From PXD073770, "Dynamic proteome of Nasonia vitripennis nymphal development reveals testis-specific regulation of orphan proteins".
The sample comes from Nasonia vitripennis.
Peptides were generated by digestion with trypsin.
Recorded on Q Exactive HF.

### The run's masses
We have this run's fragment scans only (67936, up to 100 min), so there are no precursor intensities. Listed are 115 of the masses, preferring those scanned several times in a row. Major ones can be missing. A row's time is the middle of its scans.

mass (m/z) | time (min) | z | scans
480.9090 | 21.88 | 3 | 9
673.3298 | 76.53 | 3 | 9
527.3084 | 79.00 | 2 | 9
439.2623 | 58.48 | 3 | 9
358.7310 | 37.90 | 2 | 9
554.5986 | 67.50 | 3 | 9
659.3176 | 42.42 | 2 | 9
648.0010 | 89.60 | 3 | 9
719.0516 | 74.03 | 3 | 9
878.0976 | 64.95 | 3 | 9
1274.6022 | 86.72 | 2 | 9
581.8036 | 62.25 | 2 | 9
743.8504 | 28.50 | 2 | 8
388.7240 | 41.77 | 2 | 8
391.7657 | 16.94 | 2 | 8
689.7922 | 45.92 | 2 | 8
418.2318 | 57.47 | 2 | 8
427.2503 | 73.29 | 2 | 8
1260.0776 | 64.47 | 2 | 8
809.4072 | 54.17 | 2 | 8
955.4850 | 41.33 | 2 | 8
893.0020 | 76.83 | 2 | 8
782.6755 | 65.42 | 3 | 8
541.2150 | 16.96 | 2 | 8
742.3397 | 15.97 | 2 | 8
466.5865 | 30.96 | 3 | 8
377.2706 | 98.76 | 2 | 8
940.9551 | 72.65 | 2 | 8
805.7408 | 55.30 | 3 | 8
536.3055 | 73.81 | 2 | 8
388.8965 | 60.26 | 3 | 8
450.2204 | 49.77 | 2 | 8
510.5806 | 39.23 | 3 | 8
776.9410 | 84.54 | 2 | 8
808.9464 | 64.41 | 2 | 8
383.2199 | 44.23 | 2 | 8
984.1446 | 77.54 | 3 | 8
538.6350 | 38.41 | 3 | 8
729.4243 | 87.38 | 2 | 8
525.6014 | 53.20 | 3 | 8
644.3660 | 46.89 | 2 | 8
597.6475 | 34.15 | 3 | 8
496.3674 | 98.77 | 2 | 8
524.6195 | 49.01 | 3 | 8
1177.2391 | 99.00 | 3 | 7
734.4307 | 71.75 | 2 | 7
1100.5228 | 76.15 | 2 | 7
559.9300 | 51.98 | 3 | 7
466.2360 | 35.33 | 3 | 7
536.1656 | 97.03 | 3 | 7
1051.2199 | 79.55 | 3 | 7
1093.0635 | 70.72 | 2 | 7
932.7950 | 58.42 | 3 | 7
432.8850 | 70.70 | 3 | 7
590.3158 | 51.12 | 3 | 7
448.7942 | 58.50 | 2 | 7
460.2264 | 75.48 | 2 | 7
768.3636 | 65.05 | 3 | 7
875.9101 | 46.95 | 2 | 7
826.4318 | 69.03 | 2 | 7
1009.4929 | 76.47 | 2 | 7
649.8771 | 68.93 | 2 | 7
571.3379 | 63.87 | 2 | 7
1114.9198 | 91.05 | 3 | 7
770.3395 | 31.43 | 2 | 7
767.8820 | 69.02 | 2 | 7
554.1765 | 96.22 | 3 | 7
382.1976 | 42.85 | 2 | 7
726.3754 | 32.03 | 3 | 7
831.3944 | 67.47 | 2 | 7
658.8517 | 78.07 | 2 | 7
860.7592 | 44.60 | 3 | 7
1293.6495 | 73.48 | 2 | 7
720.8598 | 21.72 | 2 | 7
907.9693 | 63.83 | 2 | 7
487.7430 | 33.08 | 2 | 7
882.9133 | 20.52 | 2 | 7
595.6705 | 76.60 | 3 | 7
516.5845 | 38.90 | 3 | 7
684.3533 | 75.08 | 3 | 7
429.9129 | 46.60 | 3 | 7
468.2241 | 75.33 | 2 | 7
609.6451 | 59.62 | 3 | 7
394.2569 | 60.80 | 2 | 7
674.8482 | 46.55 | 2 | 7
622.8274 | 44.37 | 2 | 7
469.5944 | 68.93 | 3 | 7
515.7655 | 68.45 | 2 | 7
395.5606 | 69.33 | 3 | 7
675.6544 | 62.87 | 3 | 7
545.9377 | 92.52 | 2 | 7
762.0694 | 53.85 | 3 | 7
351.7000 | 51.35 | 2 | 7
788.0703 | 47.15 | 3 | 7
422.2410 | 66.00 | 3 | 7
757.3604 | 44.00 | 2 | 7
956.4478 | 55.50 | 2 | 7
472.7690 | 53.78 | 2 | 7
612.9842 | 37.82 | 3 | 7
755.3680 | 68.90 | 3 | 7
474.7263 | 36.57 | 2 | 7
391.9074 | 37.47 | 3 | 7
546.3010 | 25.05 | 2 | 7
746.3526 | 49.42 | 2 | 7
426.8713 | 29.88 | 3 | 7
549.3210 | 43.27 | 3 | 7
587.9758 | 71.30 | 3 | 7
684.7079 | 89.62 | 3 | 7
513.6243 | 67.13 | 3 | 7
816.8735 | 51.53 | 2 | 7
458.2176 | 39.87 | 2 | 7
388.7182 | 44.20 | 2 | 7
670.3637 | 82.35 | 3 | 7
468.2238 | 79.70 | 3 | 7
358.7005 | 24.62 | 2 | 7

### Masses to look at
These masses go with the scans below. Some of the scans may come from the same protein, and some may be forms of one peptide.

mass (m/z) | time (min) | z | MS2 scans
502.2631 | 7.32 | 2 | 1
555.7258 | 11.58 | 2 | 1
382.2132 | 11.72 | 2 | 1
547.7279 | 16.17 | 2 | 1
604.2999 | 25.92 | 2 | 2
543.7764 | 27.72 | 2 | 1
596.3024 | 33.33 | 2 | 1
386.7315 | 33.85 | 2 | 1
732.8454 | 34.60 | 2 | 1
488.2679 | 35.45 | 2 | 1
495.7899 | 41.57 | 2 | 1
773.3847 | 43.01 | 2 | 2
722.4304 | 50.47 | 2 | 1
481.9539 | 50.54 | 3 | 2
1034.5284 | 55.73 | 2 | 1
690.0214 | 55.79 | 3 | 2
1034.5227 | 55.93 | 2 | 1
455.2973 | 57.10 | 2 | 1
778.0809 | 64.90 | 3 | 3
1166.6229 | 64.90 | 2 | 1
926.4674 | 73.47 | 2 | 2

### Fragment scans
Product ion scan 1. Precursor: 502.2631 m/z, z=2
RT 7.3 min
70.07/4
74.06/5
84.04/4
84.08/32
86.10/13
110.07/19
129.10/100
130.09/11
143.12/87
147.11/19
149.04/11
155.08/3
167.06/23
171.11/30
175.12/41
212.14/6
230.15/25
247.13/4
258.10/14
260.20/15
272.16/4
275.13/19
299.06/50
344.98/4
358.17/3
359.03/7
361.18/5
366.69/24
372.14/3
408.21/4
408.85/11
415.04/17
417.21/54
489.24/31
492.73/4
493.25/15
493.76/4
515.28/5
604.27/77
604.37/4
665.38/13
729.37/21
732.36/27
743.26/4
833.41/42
Explained peaks:
- 175.12: y1 +R
- 361.18: y3 +AD
- 489.24: y4 +Q
- 604.27: y5 +D
- 732.36: y6 +K
- 366.69: y6^2
- 833.41: y7 +T
- 417.21: y7^2
- 171.11: b2 +GI
- 272.16: b3 +T
- 515.28: b5 +KD
- 358.17: y6-NH3^2
- 408.21: y7-H2O^2
- 143.12: a2
- 493.25: parent-H2O^2
- 212.14: internal TK-H2O
- 230.15: internal TK
- 74.06: immonium T
- 84.04: immonium Q-NH3
- 84.08: immonium K-NH3
- 86.10: immonium L/I
Top candidate: GITKDQADR - 0.99

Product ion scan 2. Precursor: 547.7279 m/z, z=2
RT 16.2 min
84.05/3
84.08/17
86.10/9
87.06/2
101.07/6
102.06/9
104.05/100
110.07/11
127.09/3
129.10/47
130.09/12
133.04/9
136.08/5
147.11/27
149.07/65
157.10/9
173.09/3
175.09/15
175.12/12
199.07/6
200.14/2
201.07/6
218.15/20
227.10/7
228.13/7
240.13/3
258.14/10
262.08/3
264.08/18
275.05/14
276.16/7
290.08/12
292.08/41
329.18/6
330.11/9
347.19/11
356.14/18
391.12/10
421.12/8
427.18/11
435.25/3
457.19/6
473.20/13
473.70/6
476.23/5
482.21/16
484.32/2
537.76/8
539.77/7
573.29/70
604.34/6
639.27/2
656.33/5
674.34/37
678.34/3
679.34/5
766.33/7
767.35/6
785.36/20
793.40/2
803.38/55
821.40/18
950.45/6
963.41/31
Explained peaks:
- 147.11: y1 +K
- 218.15: y2 +A
- 347.19: y3 +E
- 476.23: y4 +E
- 573.29: y5 +P
- 674.34: y6 +T
- 803.38: y7 +E
- 963.41: y8 +C(cam)
- 482.21: y8^2
- 292.08: b2 +MC(cam)
- 421.12: b3 +E
- 129.10: y1-H2O
- 130.09: y1-NH3
- 200.14: y2-H2O
- 329.18: y3-H2O
- 656.33: y6-H2O
- 785.36: y7-H2O
- 473.20: y8-H2O^2
- 473.70: y8-NH3^2
- 264.08: a2
- 227.10: internal PE
- 262.08: internal C(cam)E-CO
- 290.08: internal C(cam)E
- 356.14: internal PEE
- 391.12: internal C(cam)ET
- 427.18: internal PEEA
- 457.19: internal ETPE
- 84.05: immonium E-H2O
- 84.08: immonium K-NH3
- 102.06: immonium E
- 104.05: immonium M
- 133.04: immonium C(cam)
Top candidate: MC(cam)ETPEEAK - 0.99

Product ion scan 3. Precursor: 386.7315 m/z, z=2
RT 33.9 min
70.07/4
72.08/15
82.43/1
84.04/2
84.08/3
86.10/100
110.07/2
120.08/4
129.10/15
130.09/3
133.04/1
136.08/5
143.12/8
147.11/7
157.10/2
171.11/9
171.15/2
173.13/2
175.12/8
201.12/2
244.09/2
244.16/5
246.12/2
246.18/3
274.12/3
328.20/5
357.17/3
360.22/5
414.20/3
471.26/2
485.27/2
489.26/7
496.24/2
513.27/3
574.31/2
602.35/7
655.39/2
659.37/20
Explained peaks:
- 147.11: y1 +K
- 246.18: y2 +V
- 360.22: y3 +N
- 489.26: y4 +E
- 602.35: y5 +L
- 659.37: y6 +G
- 171.11: b2 +LG
- 129.10: y1-H2O
- 130.09: y1-NH3
- 471.26: y4-H2O
- 143.12: a2
- 244.09: internal EN
- 357.17: internal LEN
- 414.20: internal GLEN
- 72.08: immonium V
- 84.04: immonium E-H2O
- 84.08: immonium K-NH3
- 86.10: immonium L/I
Top candidate: LGLENVK - 0.99

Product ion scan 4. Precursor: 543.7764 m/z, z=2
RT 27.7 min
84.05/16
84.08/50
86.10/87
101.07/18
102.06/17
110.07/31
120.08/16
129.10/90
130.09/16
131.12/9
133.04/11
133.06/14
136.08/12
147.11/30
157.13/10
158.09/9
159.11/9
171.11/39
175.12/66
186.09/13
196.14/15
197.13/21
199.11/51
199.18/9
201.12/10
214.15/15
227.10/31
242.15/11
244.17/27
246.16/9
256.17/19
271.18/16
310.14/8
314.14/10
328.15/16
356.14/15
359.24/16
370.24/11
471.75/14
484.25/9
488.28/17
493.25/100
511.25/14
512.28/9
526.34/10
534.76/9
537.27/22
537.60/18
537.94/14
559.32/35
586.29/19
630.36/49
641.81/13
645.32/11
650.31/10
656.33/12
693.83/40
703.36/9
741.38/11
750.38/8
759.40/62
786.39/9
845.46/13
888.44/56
Explained peaks:
- 175.12: y1 +R
- 246.16: y2 +A
- 359.24: y3 +I
- 488.28: y4 +E
- 559.32: y5 +A
- 630.36: y6 +A
- 759.40: y7 +E
- 888.44: y8 +E
- 493.25: y9^2 +P
- 199.11: b2 +TP
- 328.15: b3 +E
- 158.09: y1-NH3
- 741.38: y7-H2O
- 484.25: y9-H2O^2
- 310.14: b3-H2O
- 171.11: a2
- 227.10: internal PE
- 356.14: internal PEE
- 84.05: immonium E-H2O
- 86.10: immonium L/I
- 102.06: immonium E
Top candidate: TPEEAAEIAR - 0.99

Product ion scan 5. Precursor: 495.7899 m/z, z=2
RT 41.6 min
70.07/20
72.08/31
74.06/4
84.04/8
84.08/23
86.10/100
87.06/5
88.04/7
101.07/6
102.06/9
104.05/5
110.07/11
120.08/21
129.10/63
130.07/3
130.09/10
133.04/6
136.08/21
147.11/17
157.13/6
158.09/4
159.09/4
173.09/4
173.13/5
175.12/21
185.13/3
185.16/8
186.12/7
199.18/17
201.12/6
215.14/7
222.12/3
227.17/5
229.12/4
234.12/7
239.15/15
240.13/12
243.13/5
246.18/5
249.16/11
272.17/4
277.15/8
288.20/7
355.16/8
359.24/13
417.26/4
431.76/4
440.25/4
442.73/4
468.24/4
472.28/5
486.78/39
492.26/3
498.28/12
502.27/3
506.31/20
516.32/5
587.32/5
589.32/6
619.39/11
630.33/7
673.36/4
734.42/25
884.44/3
Explained peaks:
- 175.12: y1 +R
- 288.20: y2 +L
- 359.24: y3 +A
- 506.31: y4 +F
- 619.39: y5 +L
- 734.42: y6 +D
- 431.76: y7^2 +K
- 158.09: y1-NH3
- 239.15: b2-H2O
- 240.13: b2-NH3
- 355.16: b3-NH3
- 468.24: b4-NH3
- 101.07: a1
- 486.78: parent-H2O^2
- 157.13: internal AL-CO
- 185.13: internal AL
- 201.12: internal DL-CO
- 229.12: internal DL
- 84.04: immonium Q-NH3
- 84.08: immonium K-NH3
- 86.10: immonium L/I
- 88.04: immonium D
- 120.08: immonium F
Top candidate: QKDLFALR - 0.99

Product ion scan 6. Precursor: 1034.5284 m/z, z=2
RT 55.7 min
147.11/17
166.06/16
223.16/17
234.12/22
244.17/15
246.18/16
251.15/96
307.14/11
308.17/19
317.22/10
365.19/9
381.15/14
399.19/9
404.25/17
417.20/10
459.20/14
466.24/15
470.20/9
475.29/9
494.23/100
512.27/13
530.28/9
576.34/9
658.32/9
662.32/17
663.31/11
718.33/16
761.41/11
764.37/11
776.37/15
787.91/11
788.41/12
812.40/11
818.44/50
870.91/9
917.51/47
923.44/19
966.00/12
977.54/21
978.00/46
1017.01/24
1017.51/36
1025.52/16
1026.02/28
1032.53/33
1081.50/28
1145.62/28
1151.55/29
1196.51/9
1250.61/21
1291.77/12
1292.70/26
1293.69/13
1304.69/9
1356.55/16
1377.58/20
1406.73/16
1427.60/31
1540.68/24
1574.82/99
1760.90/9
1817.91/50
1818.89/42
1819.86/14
Explained peaks:
- 147.11: y1 +K
- 246.18: y2 +V
- 317.22: y3 +A
- 404.25: y4 +S
- 475.29: y5 +A
- 576.34: y6 +T
- 761.41: y9 +GGA
- 818.44: y10 +G
- 917.51: y11 +V
- 1032.53: y12 +D
- 1145.62: y13 +L
- 1406.73: y15 +NF
- 1574.82: y17 +PA
- 787.91: y17^2
- 1760.90: y19 +GE
- 1817.91: y20 +G
- 251.15: b2 +LH
- 308.17: b3 +G
- 365.19: b4 +G
- 494.23: b5 +E
- 662.32: b7 +PA
- 776.37: b8 +N
- 923.44: b9 +F
- 1151.55: b11 +LD
- 1250.61: b12 +V
- 223.16: a2
- 466.24: a5
- 1025.52: parent-H2O^2
- 1026.02: parent-NH3^2
- 381.15: internal HGGE
- 788.41: y17^2 isotope
Top candidate: LHGGEPANFLDVGGGATASAVK - 0.99

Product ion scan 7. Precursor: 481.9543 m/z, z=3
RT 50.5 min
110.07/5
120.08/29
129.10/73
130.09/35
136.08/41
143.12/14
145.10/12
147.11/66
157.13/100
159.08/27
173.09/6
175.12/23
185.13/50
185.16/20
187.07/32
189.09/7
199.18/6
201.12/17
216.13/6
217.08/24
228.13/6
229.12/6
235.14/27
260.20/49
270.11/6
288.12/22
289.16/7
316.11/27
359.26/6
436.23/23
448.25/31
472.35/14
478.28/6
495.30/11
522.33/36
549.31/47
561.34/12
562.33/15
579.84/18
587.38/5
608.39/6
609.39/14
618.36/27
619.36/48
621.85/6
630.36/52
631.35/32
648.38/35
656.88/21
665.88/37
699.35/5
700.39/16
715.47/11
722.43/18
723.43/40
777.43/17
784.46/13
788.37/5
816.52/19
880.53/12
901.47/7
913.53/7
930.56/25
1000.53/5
Explained peaks:
- 147.11: y1 +K
- 260.20: y2 +L
- 359.26: y3 +V
- 472.35: y4 +I
- 587.38: y5 +D
- 715.47: y6 +K
- 816.52: y7 +T
- 930.56: y8 +N
- 522.33: y9^2 +L
- 579.84: y10^2 +D
- 630.36: y11^2 +T
- 665.88: y12^2 +A
- 185.13: b2 +LA
- 129.10: y1-H2O
- 130.09: y1-NH3
- 913.53: y8-NH3
- 621.85: y11-NH3^2
- 656.88: y12-H2O^2
- 157.13: a2
- 270.11: internal ATD-H2O
- 288.12: internal ATD
Top candidate: LATDLNTKDIVLK - 0.99
Probably co-isolated: DAEVLFNR, charge 2, m/z 482.25; its peaks: y1 175.12, b2 187.07, y2 289.16, b3 316.11, y3 436.23, y4 549.31, y5 648.38, y6 777.43

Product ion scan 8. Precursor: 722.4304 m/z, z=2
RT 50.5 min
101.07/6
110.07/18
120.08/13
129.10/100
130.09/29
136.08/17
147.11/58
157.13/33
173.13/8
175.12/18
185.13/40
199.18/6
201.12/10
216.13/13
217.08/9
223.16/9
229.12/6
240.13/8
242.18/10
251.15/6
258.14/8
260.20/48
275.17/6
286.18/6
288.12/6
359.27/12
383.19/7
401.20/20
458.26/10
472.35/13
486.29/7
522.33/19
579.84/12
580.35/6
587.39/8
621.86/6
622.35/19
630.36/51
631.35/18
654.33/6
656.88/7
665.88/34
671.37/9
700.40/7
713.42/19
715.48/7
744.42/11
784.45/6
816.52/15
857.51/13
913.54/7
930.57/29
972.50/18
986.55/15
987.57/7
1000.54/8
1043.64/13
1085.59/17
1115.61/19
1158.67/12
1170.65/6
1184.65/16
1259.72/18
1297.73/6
The same neutral mass as scan 7, at another charge and at about the same time. Recurring here: that scan's y3, y4, y7, y8, y9^2, y10^2, y11^2 and y12^2.
Explained peaks:
- 147.11: y1 +K
- 260.20: y2 +L
- 359.27: y3 +V
- 472.35: y4 +I
- 816.52: y7 +TKD
- 930.57: y8 +N
- 1043.64: y9 +L
- 522.33: y9^2
- 1158.67: y10 +D
- 579.84: y10^2
- 1259.72: y11 +T
- 630.36: y11^2
- 665.88: y12^2 +A
- 185.13: b2 +LA
- 286.18: b3 +T
- 401.20: b4 +D
- 972.50: b9
- 1085.59: b10 +I
- 1184.65: b11 +V
- 1297.73: b12 +L
- 129.10: y1-H2O
- 130.09: y1-NH3
- 242.18: y2-H2O
- 913.54: y8-NH3
- 656.88: y12-H2O^2
- 383.19: b4-H2O
- 157.13: a2
- 713.42: parent-H2O^2
- 201.12: internal DL-CO
- 217.08: internal TD
- 229.12: internal DL
- 288.12: internal ATD
- 458.26: internal TKDI
Top candidate: LATDLNTKDIVLK - 0.90

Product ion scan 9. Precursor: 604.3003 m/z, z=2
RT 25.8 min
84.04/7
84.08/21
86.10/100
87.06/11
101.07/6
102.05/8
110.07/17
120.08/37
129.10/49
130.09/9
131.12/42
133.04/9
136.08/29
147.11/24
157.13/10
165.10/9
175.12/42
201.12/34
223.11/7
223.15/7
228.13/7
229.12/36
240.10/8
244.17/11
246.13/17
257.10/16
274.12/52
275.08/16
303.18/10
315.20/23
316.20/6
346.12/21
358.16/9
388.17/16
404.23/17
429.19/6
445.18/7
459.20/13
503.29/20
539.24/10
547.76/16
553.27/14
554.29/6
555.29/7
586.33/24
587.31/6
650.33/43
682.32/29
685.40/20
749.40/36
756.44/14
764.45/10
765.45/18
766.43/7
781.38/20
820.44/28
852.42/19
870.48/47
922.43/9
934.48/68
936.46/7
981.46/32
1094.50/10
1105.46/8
Explained peaks:
- 175.12: y1 +R
- 303.18: y2 +Q
- 404.23: y3 +T
- 503.29: y4 +V
- 650.33: y5 +M(ox)
- 749.40: y6 +V
- 820.44: y7 +A
- 934.48: y8 +N
- 1094.50: y9 +C(cam)
- 547.76: y9^2
- 274.12: b2 +IC(cam)
- 388.17: b3 +N
- 459.20: b4 +A
- 586.33: y5-CH4SO
- 685.40: y6-CH4SO
- 756.44: y7-CH4SO
- 870.48: y8-CH4SO
- 539.24: y9-NH3^2
- 246.13: a2
- 346.12: internal C(cam)NA
- 84.04: immonium Q-NH3
- 86.10: immonium L/I
- 87.06: immonium N
- 101.07: immonium Q
- 133.04: immonium C(cam)
Top candidate: IC(cam)NAVM(ox)VTQR - 0.99

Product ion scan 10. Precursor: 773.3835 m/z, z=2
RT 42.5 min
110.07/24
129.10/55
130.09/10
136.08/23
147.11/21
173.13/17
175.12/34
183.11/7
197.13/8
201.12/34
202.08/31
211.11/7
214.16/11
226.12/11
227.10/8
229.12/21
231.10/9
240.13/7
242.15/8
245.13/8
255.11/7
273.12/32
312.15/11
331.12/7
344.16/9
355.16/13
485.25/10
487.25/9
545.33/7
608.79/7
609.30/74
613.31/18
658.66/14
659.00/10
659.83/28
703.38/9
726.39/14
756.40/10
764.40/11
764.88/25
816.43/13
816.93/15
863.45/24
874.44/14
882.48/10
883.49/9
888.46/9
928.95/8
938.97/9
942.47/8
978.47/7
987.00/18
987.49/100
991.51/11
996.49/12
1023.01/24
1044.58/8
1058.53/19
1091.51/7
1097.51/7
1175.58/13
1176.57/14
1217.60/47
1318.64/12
Explained peaks: none made
Top candidate: unidentified

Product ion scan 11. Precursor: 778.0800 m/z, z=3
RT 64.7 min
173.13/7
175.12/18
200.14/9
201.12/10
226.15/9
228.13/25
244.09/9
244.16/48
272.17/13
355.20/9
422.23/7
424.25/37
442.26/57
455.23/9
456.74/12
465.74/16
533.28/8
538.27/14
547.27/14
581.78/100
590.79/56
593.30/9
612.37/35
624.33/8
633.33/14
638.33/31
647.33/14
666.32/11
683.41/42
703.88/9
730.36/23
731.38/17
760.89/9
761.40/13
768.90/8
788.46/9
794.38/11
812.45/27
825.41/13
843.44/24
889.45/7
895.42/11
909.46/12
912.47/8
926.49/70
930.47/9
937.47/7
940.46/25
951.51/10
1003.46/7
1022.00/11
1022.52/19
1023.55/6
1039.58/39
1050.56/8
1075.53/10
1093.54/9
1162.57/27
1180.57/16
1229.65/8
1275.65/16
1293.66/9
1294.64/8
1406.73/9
Explained peaks:
- 244.16: y2 +PK
- 442.26: y4 +PT
- 612.37: y6 +GI
- 683.41: y7 +A
- 812.45: y8 +E
- 926.49: y9 +N
- 1039.58: y10 +L
- 228.13: b2 +LN
- 593.30: b5 +VHE
- 730.36: b6 +H
- 843.44: b7 +I
- 422.23: b7^2
- 930.47: b8 +S
- 465.74: b8^2
- 1093.54: b9 +Y
- 547.27: b9^2
- 1180.57: b10 +S
- 590.79: b10^2
- 1293.66: b11 +I
- 647.33: b11^2
- 1406.73: b12 +L
- 703.88: b12^2
- 760.89: b13^2 +N
- 825.41: b14^2 +E
- 889.45: b16^2 +AG
- 226.15: y2-H2O
- 424.25: y4-H2O
- 909.46: y9-NH3
- 912.47: b8-H2O
- 456.74: b8-H2O^2
- 1075.53: b9-H2O
- 538.27: b9-H2O^2
- 1162.57: b10-H2O
- 581.78: b10-H2O^2
- 1275.65: b11-H2O
- 638.33: b11-H2O^2
- 937.47: b17-NH3^2
- 200.14: a2
- 173.13: internal IS-CO
- 201.12: internal IS
- 244.09: internal NE
- 761.40: b13^2 isotope
Top candidate: LNVHEHISYSILNEAGIPTPK - 0.99

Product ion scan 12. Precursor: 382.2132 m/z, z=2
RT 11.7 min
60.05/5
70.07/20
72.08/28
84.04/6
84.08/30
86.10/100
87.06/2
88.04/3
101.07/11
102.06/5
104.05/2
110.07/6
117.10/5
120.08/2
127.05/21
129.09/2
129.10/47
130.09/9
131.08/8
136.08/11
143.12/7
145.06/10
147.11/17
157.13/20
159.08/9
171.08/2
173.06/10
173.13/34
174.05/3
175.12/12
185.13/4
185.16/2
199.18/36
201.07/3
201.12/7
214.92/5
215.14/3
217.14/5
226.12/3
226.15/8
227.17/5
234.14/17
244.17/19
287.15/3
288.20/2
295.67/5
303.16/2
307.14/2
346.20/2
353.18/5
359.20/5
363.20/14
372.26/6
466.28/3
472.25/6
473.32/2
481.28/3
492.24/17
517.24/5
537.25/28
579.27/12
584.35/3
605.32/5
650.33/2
Explained peaks:
- 147.11: y1 +K
- 234.14: y2 +S
- 537.25: y5 +TSD
- 650.33: y6 +I
- 227.17: b2 +II
- 129.10: y1-H2O
- 130.09: y1-NH3
- 199.18: a2
- 60.05: immonium S
- 84.08: immonium K-NH3
- 86.10: immonium L/I
- 88.04: immonium D
Top candidate: IITSDSK - 0.45; another sequence or form - 0.55

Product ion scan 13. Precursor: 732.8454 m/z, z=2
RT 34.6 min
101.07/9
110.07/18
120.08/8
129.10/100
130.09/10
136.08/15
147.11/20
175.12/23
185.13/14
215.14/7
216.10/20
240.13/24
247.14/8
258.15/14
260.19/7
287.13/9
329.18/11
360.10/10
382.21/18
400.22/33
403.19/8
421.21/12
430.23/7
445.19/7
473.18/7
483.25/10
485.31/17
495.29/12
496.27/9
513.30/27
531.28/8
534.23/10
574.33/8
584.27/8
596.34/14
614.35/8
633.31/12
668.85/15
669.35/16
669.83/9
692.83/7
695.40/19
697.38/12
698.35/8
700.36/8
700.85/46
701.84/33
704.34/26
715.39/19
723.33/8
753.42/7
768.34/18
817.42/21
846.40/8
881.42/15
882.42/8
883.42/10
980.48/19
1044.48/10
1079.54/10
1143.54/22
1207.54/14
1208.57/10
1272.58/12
Explained peaks:
- 175.12: y1 +R
- 768.34: y6
- 881.42: y7 +L
- 1044.48: y8 +Y
- 1207.54: y9 +Y
- 258.15: b2 +KE
- 421.21: b3 +Y
- 584.27: b4 +Y
- 287.13: y2-NH3
- 534.23: y4-CH4SO
- 704.34: y6-CH4SO
- 817.42: y7-CH4SO
- 980.48: y8-CH4SO
- 240.13: b2-H2O
- 403.19: b3-H2O
- 1143.54: b9-H2O
- 1272.58: b10-H2O
- 700.85: parent-CH4SO^2
- 136.08: immonium Y
Top candidate: KEYYLAVM(ox)M(ox)ER - 0.99

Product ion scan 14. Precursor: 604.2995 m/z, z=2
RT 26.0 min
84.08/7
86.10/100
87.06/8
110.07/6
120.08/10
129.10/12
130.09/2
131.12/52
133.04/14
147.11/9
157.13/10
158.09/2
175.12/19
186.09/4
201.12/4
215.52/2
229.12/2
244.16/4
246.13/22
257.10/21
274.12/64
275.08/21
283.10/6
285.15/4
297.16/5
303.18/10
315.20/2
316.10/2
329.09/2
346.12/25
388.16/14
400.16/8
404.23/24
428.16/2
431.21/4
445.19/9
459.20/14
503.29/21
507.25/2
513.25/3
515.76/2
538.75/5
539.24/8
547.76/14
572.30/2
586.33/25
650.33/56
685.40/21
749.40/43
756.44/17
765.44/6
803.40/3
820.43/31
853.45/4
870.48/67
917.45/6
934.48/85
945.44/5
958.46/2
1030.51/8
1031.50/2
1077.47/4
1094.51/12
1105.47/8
Same precursor as scan 9 and at about the same time. Shared peaks include scan 9's y3, y4, y5, y6, y7, y8, y9 and y9^2.
Explained peaks:
- 175.12: y1 +R
- 303.18: y2 +Q
- 404.23: y3 +T
- 503.29: y4 +V
- 650.33: y5 +M(ox)
- 749.40: y6 +V
- 820.43: y7 +A
- 934.48: y8 +N
- 1094.51: y9 +C(cam)
- 547.76: y9^2
- 274.12: b2 +IC(cam)
- 388.16: b3 +N
- 459.20: b4 +A
- 158.09: y1-NH3
- 586.33: y5-CH4SO
- 685.40: y6-CH4SO
- 756.44: y7-CH4SO
- 870.48: y8-CH4SO
- 917.45: y8-NH3
- 1030.51: y9-CH4SO
- 515.76: y9-CH4SO^2
- 538.75: y9-H2O^2
- 539.24: y9-NH3^2
- 246.13: a2
- 431.21: a4
- 572.30: parent-CH4SO^2
- 186.09: internal NA
- 201.12: internal VT
- 275.08: internal C(cam)N
- 285.15: internal NAV
- 346.12: internal C(cam)NA
- 445.19: internal C(cam)NAV
- 86.10: immonium L/I
- 87.06: immonium N
- 133.04: immonium C(cam)
Top candidate: IC(cam)NAVM(ox)VTQR - 0.99

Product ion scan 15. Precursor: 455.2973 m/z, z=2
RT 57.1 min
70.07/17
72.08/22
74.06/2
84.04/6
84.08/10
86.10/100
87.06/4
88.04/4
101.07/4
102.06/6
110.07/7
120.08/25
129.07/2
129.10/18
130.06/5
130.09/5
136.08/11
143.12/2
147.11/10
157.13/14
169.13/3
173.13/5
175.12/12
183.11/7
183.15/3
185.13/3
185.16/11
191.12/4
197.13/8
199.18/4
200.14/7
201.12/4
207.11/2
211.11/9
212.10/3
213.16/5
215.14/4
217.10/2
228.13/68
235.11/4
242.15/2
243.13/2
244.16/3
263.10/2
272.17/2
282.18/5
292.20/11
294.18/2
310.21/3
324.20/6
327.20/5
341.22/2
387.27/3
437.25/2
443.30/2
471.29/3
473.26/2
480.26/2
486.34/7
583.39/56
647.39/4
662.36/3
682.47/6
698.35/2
Explained peaks:
- 175.12: y1 +R
- 387.27: y3 +IV
- 486.34: y4 +V
- 583.39: y5 +P
- 292.20: y5^2
- 682.47: y6 +V
- 228.13: b2 +LN
- 327.20: b3 +V
- 211.11: b2-NH3
- 200.14: a2
- 169.13: internal VP-CO
- 185.16: internal VI-CO
- 197.13: internal VP
- 213.16: internal VI
- 310.21: internal PVI
- 70.07: immonium P
- 72.08: immonium V
- 86.10: immonium L/I
- 87.06: immonium N
Top candidate: LNVPVIVR - 0.99

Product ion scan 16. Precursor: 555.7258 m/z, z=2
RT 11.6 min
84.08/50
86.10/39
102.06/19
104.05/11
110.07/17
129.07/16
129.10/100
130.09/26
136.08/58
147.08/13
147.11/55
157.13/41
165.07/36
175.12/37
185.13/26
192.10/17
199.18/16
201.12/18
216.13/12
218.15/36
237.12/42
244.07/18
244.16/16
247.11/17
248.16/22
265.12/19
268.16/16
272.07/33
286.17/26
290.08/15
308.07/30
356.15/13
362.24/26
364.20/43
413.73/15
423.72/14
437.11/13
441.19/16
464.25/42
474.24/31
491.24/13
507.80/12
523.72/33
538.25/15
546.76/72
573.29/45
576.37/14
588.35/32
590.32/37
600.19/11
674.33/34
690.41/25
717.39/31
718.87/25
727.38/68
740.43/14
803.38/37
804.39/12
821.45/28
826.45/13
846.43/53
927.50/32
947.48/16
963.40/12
Relative to scan 2, this peptide measures about 16.00 Da heavier. Shared peaks include that scan's y1, y2, y5, y6, y7 and y8. Moved by the same mass: scan 2's b2 to 308.07, b3 to 437.11.
Explained peaks:
- 147.11: y1 +K
- 218.15: y2 +A
- 573.29: y5 +PEE
- 674.33: y6 +T
- 803.38: y7 +E
- 963.40: y8 +C(cam)
- 308.07: b2 +M(ox)C(cam)
- 437.11: b3 +E
- 129.10: y1-H2O
- 130.09: y1-NH3
- 201.12: y2-NH3
- 244.07: b2-CH4SO
- 523.72: parent-CH4SO^2
- 84.08: immonium K-NH3
- 102.06: immonium E
- 104.05: immonium M
Top candidate: M(ox)C(cam)ETPEEAK - 0.99

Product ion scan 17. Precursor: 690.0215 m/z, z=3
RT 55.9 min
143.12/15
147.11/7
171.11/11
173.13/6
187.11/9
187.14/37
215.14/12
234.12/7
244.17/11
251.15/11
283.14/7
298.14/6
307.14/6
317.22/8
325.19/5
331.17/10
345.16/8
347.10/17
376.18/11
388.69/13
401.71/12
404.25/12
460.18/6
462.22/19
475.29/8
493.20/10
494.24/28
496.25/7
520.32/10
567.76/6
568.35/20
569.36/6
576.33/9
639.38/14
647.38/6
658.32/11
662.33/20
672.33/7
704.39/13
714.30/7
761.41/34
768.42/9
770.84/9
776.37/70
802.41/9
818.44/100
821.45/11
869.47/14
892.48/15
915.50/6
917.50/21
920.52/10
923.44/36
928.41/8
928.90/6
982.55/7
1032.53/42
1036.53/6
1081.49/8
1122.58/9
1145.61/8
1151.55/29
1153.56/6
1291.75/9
Same neutral mass as scan 6, in a different charge state and at about the same time. Recurring here: that scan's y4, y5, y6, y9, y10, y11, y12 and y13.
Explained peaks:
- 147.11: y1 +K
- 317.22: y3 +AV
- 404.25: y4 +S
- 475.29: y5 +A
- 576.33: y6 +T
- 647.38: y7 +A
- 704.39: y8 +G
- 761.41: y9 +G
- 818.44: y10 +G
- 917.50: y11 +V
- 1032.53: y12 +D
- 1145.61: y13 +L
- 251.15: b2 +LH
- 494.24: b5 +GGE
- 662.33: b7 +PA
- 776.37: b8 +N
- 388.69: b8^2
- 923.44: b9 +F
- 462.22: b9^2
- 1036.53: b10 +L
- 1151.55: b11 +D
- 567.76: b11-NH3^2
- 143.12: internal AV-CO
- 171.11: internal AV
- 283.14: internal PAN
- 298.14: internal EPA
- 376.18: internal FLD
- 658.32: internal PANFLD
Top candidate: LHGGEPANFLDVGGGATASAVK - 0.99

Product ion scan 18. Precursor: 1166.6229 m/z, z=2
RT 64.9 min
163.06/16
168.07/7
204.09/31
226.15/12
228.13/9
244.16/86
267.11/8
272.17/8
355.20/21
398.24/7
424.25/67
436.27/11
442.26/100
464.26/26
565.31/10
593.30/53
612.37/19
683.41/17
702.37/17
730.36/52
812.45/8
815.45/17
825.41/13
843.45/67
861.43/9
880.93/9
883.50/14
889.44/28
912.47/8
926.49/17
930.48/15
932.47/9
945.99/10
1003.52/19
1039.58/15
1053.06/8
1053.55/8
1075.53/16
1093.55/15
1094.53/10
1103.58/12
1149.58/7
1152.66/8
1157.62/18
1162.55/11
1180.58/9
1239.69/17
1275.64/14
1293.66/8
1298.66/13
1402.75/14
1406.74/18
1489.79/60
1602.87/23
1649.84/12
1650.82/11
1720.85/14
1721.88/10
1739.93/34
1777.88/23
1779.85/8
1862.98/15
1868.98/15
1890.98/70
Same neutral mass as scan 11, at another charge and at about the same time. The peaks in common include scan 11's b16^2, y2, y4, y6, y7, y8, y9 and y10.
Explained peaks:
- 244.16: y2 +PK
- 442.26: y4 +PT
- 612.37: y6 +GI
- 683.41: y7 +A
- 812.45: y8 +E
- 926.49: y9 +N
- 1039.58: y10 +L
- 1152.66: y11 +I
- 1239.69: y12 +S
- 1402.75: y13 +Y
- 1489.79: y14 +S
- 1602.87: y15 +I
- 1739.93: y16 +H
- 1868.98: y17 +E
- 1003.52: y18^2 +H
- 1053.06: y19^2 +V
- 228.13: b2 +LN
- 464.26: b4 +VH
- 593.30: b5 +E
- 730.36: b6 +H
- 843.45: b7 +I
- 930.48: b8 +S
- 1093.55: b9 +Y
- 1180.58: b10 +S
- 1293.66: b11 +I
- 1406.74: b12 +L
- 1649.84: b14 +NE
- 825.41: b14^2
- 1720.85: b15 +A
- 1777.88: b16 +G
- 889.44: b16^2
- 1890.98: b17 +I
- 945.99: b17^2
- 226.15: y2-H2O
- 424.25: y4-H2O
- 912.47: b8-H2O
- 1075.53: b9-H2O
- 1162.55: b10-H2O
- 1275.64: b11-H2O
- 880.93: b16-NH3^2
- 436.27: a4
- 565.31: a5
- 702.37: a6
- 815.45: a7
- 1862.98: a17
- 1157.62: parent-H2O^2
- 267.11: internal HE
Top candidate: LNVHEHISYSILNEAGIPTPK - 0.99

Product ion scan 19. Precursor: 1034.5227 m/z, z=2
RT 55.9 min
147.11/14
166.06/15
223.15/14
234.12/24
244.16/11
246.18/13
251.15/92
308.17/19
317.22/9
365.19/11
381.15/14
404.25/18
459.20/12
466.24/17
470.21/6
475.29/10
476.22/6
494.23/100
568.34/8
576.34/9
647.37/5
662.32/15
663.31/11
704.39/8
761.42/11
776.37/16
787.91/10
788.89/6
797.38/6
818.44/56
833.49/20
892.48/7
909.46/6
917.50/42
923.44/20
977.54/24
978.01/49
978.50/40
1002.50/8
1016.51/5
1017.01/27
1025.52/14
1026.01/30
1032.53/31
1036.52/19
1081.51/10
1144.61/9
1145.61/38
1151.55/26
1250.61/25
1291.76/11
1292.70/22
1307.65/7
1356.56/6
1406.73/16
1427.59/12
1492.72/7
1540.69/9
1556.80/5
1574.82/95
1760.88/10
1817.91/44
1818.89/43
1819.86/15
Same precursor as scan 6 and at about the same time. The peaks in common include scan 6's y11, y12, y13, y15, y17, y17^2, y19 and y20.
Explained peaks:
- 147.11: y1 +K
- 246.18: y2 +V
- 317.22: y3 +A
- 404.25: y4 +S
- 475.29: y5 +A
- 576.34: y6 +T
- 647.37: y7 +A
- 704.39: y8 +G
- 761.42: y9 +G
- 818.44: y10 +G
- 917.50: y11 +V
- 1032.53: y12 +D
- 1145.61: y13 +L
- 1406.73: y15 +NF
- 1574.82: y17 +PA
- 787.91: y17^2
- 1760.88: y19 +GE
- 1817.91: y20 +G
- 909.46: y20^2
- 251.15: b2 +LH
- 308.17: b3 +G
- 365.19: b4 +G
- 494.23: b5 +E
- 662.32: b7 +PA
- 776.37: b8 +N
- 923.44: b9 +F
- 1036.52: b10 +L
- 1151.55: b11 +D
- 1250.61: b12 +V
- 1492.72: b16
- 797.38: b17^2 +T
- 1556.80: y17-H2O
- 476.22: b5-H2O
- 223.15: a2
- 466.24: a5
- 1025.52: parent-H2O^2
- 1026.01: parent-NH3^2
- 381.15: internal HGGE
Top candidate: LHGGEPANFLDVGGGATASAVK - 0.99

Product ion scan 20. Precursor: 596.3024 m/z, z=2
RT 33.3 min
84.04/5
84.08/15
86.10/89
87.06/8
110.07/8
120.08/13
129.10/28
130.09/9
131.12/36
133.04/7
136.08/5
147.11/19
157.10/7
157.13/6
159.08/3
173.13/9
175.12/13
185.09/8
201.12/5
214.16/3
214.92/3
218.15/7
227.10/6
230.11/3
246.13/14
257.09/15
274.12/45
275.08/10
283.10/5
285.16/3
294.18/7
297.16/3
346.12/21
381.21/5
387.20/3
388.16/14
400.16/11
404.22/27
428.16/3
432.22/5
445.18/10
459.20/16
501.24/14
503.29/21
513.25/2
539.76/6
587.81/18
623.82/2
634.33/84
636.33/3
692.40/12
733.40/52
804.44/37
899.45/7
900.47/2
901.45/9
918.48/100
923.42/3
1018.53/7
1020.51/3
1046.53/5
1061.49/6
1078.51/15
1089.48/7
Against scan 14, the neutral mass is about 15.99 Da lighter. Shared peaks include scan 14's b2, b3, b4, y1, y3 and y4. Moved by the same mass: that scan's y5 to 634.33, y6 to 733.40, y7 to 804.44, y8 to 918.48, y9 to 1078.51.
Explained peaks:
- 175.12: y1 +R
- 404.22: y3 +TQ
- 503.29: y4 +V
- 634.33: y5 +M
- 733.40: y6 +V
- 804.44: y7 +A
- 918.48: y8 +N
- 1078.51: y9 +C(cam)
- 539.76: y9^2
- 274.12: b2 +IC(cam)
- 388.16: b3 +N
- 459.20: b4 +A
- 387.20: y3-NH3
- 900.47: y8-H2O
- 901.45: y8-NH3
- 1061.49: y9-NH3
- 246.13: a2
- 173.13: internal VT-CO
- 201.12: internal VT
- 230.11: internal TQ
- 275.08: internal C(cam)N
- 285.16: internal NAV
- 346.12: internal C(cam)NA
- 445.18: internal C(cam)NAV
- 84.04: immonium Q-NH3
- 86.10: immonium L/I
- 87.06: immonium N
- 133.04: immonium C(cam)
Top candidate: IC(cam)NAVMVTQR - 0.99

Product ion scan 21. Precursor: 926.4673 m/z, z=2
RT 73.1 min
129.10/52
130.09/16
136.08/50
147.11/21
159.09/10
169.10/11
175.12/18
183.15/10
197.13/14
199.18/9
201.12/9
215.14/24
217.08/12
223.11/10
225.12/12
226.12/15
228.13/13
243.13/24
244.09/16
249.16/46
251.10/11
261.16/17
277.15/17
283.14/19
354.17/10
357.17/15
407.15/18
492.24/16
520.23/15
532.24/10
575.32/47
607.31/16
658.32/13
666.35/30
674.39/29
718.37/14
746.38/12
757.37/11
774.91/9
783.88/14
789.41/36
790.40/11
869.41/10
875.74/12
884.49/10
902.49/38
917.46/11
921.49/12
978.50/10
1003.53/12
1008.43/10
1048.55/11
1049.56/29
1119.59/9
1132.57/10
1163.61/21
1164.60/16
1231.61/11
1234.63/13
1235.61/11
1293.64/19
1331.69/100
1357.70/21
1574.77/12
Explained peaks:
- 147.11: y1 +K
- 575.32: y7
- 674.39: y8 +V
- 789.41: y9 +D
- 902.49: y10 +L
- 1049.56: y11 +F
- 1163.61: y12 +N
- 1234.63: y13 +A
- 1331.69: y14 +P
- 666.35: y14^2
- 1574.77: y17 +GGE
- 869.41: y18^2 +Y
- 277.15: b2 +LY
- 520.23: b5 +GGE
- 129.10: y1-H2O
- 130.09: y1-NH3
- 884.49: y10-H2O
- 249.16: a2
- 492.24: a5
- 917.46: parent-NH3^2
- 169.10: internal PA
- 244.09: internal GGE
- 283.14: internal PAN
- 407.15: internal YGGE
- 658.32: internal PANFLD
- 136.08: immonium Y
Top candidate: LYGGEPANFLDVGGGASVK via the M+1 peak - 0.99

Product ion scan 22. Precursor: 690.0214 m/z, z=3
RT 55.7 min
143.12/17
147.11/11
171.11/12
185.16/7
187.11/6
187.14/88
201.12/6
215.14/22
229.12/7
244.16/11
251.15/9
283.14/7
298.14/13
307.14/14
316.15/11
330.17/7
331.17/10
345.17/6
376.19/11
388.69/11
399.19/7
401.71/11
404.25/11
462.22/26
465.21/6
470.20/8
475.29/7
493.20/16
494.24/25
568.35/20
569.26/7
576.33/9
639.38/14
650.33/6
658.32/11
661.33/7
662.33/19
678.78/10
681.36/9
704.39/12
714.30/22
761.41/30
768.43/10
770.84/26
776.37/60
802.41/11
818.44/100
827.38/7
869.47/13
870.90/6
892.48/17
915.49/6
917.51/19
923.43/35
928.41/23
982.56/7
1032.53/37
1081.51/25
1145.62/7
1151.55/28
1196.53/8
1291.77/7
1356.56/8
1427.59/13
Same neutral mass as scan 6, in a different charge state and at about the same time. Shared peaks include that scan's y4, y5, y6, y9, y10, y11, y12 and y13.
Explained peaks:
- 147.11: y1 +K
- 404.25: y4 +SAV
- 475.29: y5 +A
- 576.33: y6 +T
- 704.39: y8 +GA
- 761.41: y9 +G
- 818.44: y10 +G
- 917.51: y11 +V
- 1032.53: y12 +D
- 1145.62: y13 +L
- 251.15: b2 +LH
- 494.24: b5 +GGE
- 662.33: b7 +PA
- 776.37: b8 +N
- 388.69: b8^2
- 923.43: b9 +F
- 462.22: b9^2
- 1151.55: b11 +LD
- 143.12: internal AV-CO
- 171.11: internal AV
- 201.12: internal LD-CO
- 229.12: internal LD
- 283.14: internal PAN
- 298.14: internal EPA
- 376.19: internal FLD
- 658.32: internal PANFLD
Top candidate: LHGGEPANFLDVGGGATASAVK - 0.99

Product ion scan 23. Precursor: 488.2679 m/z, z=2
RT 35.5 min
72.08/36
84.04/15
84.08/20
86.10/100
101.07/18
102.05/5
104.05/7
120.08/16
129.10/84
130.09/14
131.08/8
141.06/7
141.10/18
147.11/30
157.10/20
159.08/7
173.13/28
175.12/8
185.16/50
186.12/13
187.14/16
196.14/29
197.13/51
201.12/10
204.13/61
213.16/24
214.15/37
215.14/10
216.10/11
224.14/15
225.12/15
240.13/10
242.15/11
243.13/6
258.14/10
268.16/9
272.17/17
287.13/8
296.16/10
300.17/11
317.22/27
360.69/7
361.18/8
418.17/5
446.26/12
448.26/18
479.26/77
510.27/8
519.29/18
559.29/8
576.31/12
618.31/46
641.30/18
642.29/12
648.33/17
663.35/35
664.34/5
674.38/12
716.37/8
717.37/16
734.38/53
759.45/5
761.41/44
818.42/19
Explained peaks:
- 147.11: y1 +K
- 204.13: y2 +G
- 317.22: y3 +L
- 448.26: y4 +M
- 576.31: y5 +Q
- 663.35: y6 +S
- 734.38: y7 +A
- 242.15: b2 +QL
- 129.10: y1-H2O
- 130.09: y1-NH3
- 186.12: y2-H2O
- 559.29: y5-NH3
- 716.37: y7-H2O
- 224.14: b2-H2O
- 225.12: b2-NH3
- 296.16: b3-NH3
- 510.27: b5-H2O
- 641.30: b6-H2O
- 642.29: b6-NH3
- 101.07: a1
- 214.15: a2
- 479.26: parent-H2O^2
- 131.08: internal AS-CO
- 141.06: internal AS-H2O
- 159.08: internal AS
- 216.10: internal SQ
- 287.13: internal ASQ
- 418.17: internal ASQM
- 84.04: immonium Q-NH3
- 84.08: immonium K-NH3
- 86.10: immonium L/I
- 104.05: immonium M
Top candidate: QLASQMLGK - 0.99

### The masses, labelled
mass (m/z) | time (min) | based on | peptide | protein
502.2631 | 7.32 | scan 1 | GITKDQADR | Succinate--CoA ligase [ADP-forming] subunit beta, mitochondrial (A0A7M7J8D2)
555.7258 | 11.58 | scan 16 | M(ox)C(cam)ETPEEAK | Succinate--CoA ligase [ADP-forming] subunit beta, mitochondrial (A0A7M7J8D2)
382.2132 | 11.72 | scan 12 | IITSDSK (only a guess) | Succinate--CoA ligase [ADP-forming] subunit beta, mitochondrial (A0A7M7J8D2), if the peptide is right
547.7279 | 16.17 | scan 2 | MC(cam)ETPEEAK | Succinate--CoA ligase [ADP-forming] subunit beta, mitochondrial (A0A7M7J8D2)
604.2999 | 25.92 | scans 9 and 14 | IC(cam)NAVM(ox)VTQR | Succinate--CoA ligase [ADP-forming] subunit beta, mitochondrial (A0A7M7J8D2)
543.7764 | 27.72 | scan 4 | TPEEAAEIAR | Succinate--CoA ligase [ADP-forming] subunit beta, mitochondrial (A0A7M7J8D2)
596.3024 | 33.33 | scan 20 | IC(cam)NAVMVTQR | Succinate--CoA ligase [ADP-forming] subunit beta, mitochondrial (A0A7M7J8D2)
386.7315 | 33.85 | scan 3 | LGLENVK | Succinate--CoA ligase [ADP-forming] subunit beta, mitochondrial (A0A7M7J8D2)
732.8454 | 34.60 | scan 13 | KEYYLAVM(ox)M(ox)ER | Succinate--CoA ligase [ADP-forming] subunit beta, mitochondrial (A0A7M7J8D2)
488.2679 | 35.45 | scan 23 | QLASQMLGK | Succinate--CoA ligase [ADP-forming] subunit beta, mitochondrial (A0A7M7J8D2)
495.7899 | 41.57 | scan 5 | QKDLFALR | Succinate--CoA ligase [ADP-forming] subunit beta, mitochondrial (A0A7M7J8D2)
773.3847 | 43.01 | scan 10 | no label | -
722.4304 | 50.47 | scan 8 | LATDLNTKDIVLK | Succinate--CoA ligase [ADP-forming] subunit beta, mitochondrial (A0A7M7J8D2)
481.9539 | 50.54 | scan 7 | LATDLNTKDIVLK | Succinate--CoA ligase [ADP-forming] subunit beta, mitochondrial (A0A7M7J8D2)
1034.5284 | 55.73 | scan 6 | LHGGEPANFLDVGGGATASAVK | Succinate--CoA ligase [ADP-forming] subunit beta, mitochondrial (A0A7M7J8D2)
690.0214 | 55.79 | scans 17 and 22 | LHGGEPANFLDVGGGATASAVK | Succinate--CoA ligase [ADP-forming] subunit beta, mitochondrial (A0A7M7J8D2)
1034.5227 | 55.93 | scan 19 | LHGGEPANFLDVGGGATASAVK | Succinate--CoA ligase [ADP-forming] subunit beta, mitochondrial (A0A7M7J8D2)
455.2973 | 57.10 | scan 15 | LNVPVIVR | Succinate--CoA ligase [ADP-forming] subunit beta, mitochondrial (A0A7M7J8D2)
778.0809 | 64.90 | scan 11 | LNVHEHISYSILNEAGIPTPK | Succinate--CoA ligase [ADP-forming] subunit beta, mitochondrial (A0A7M7J8D2)
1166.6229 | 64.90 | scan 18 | LNVHEHISYSILNEAGIPTPK | Succinate--CoA ligase [ADP-forming] subunit beta, mitochondrial (A0A7M7J8D2)
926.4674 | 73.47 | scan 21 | LYGGEPANFLDVGGGASVK via the M+1 peak | Succinate--CoA ligase [ADP-forming] subunit beta, mitochondrial (A0A7M7J8D2)

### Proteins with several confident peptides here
- Scans 1, 2, 3, 4, 5, 6, 7, 8, 9, 11, 13, 14, 15, 16, 17, 18, 19, 20, 21, 22 and 23: 13 peptides of Succinate--CoA ligase [ADP-forming] subunit beta, mitochondrial (A0A7M7J8D2). These scans cover residues 61-70, 103-111, 317-335, 380-387, 502-522, 535-547, 579-587, 600-609, 614-624, 662-670, 675-681, 733-740 and 785-806 of its 913 residues. Scan 12 may belong here too.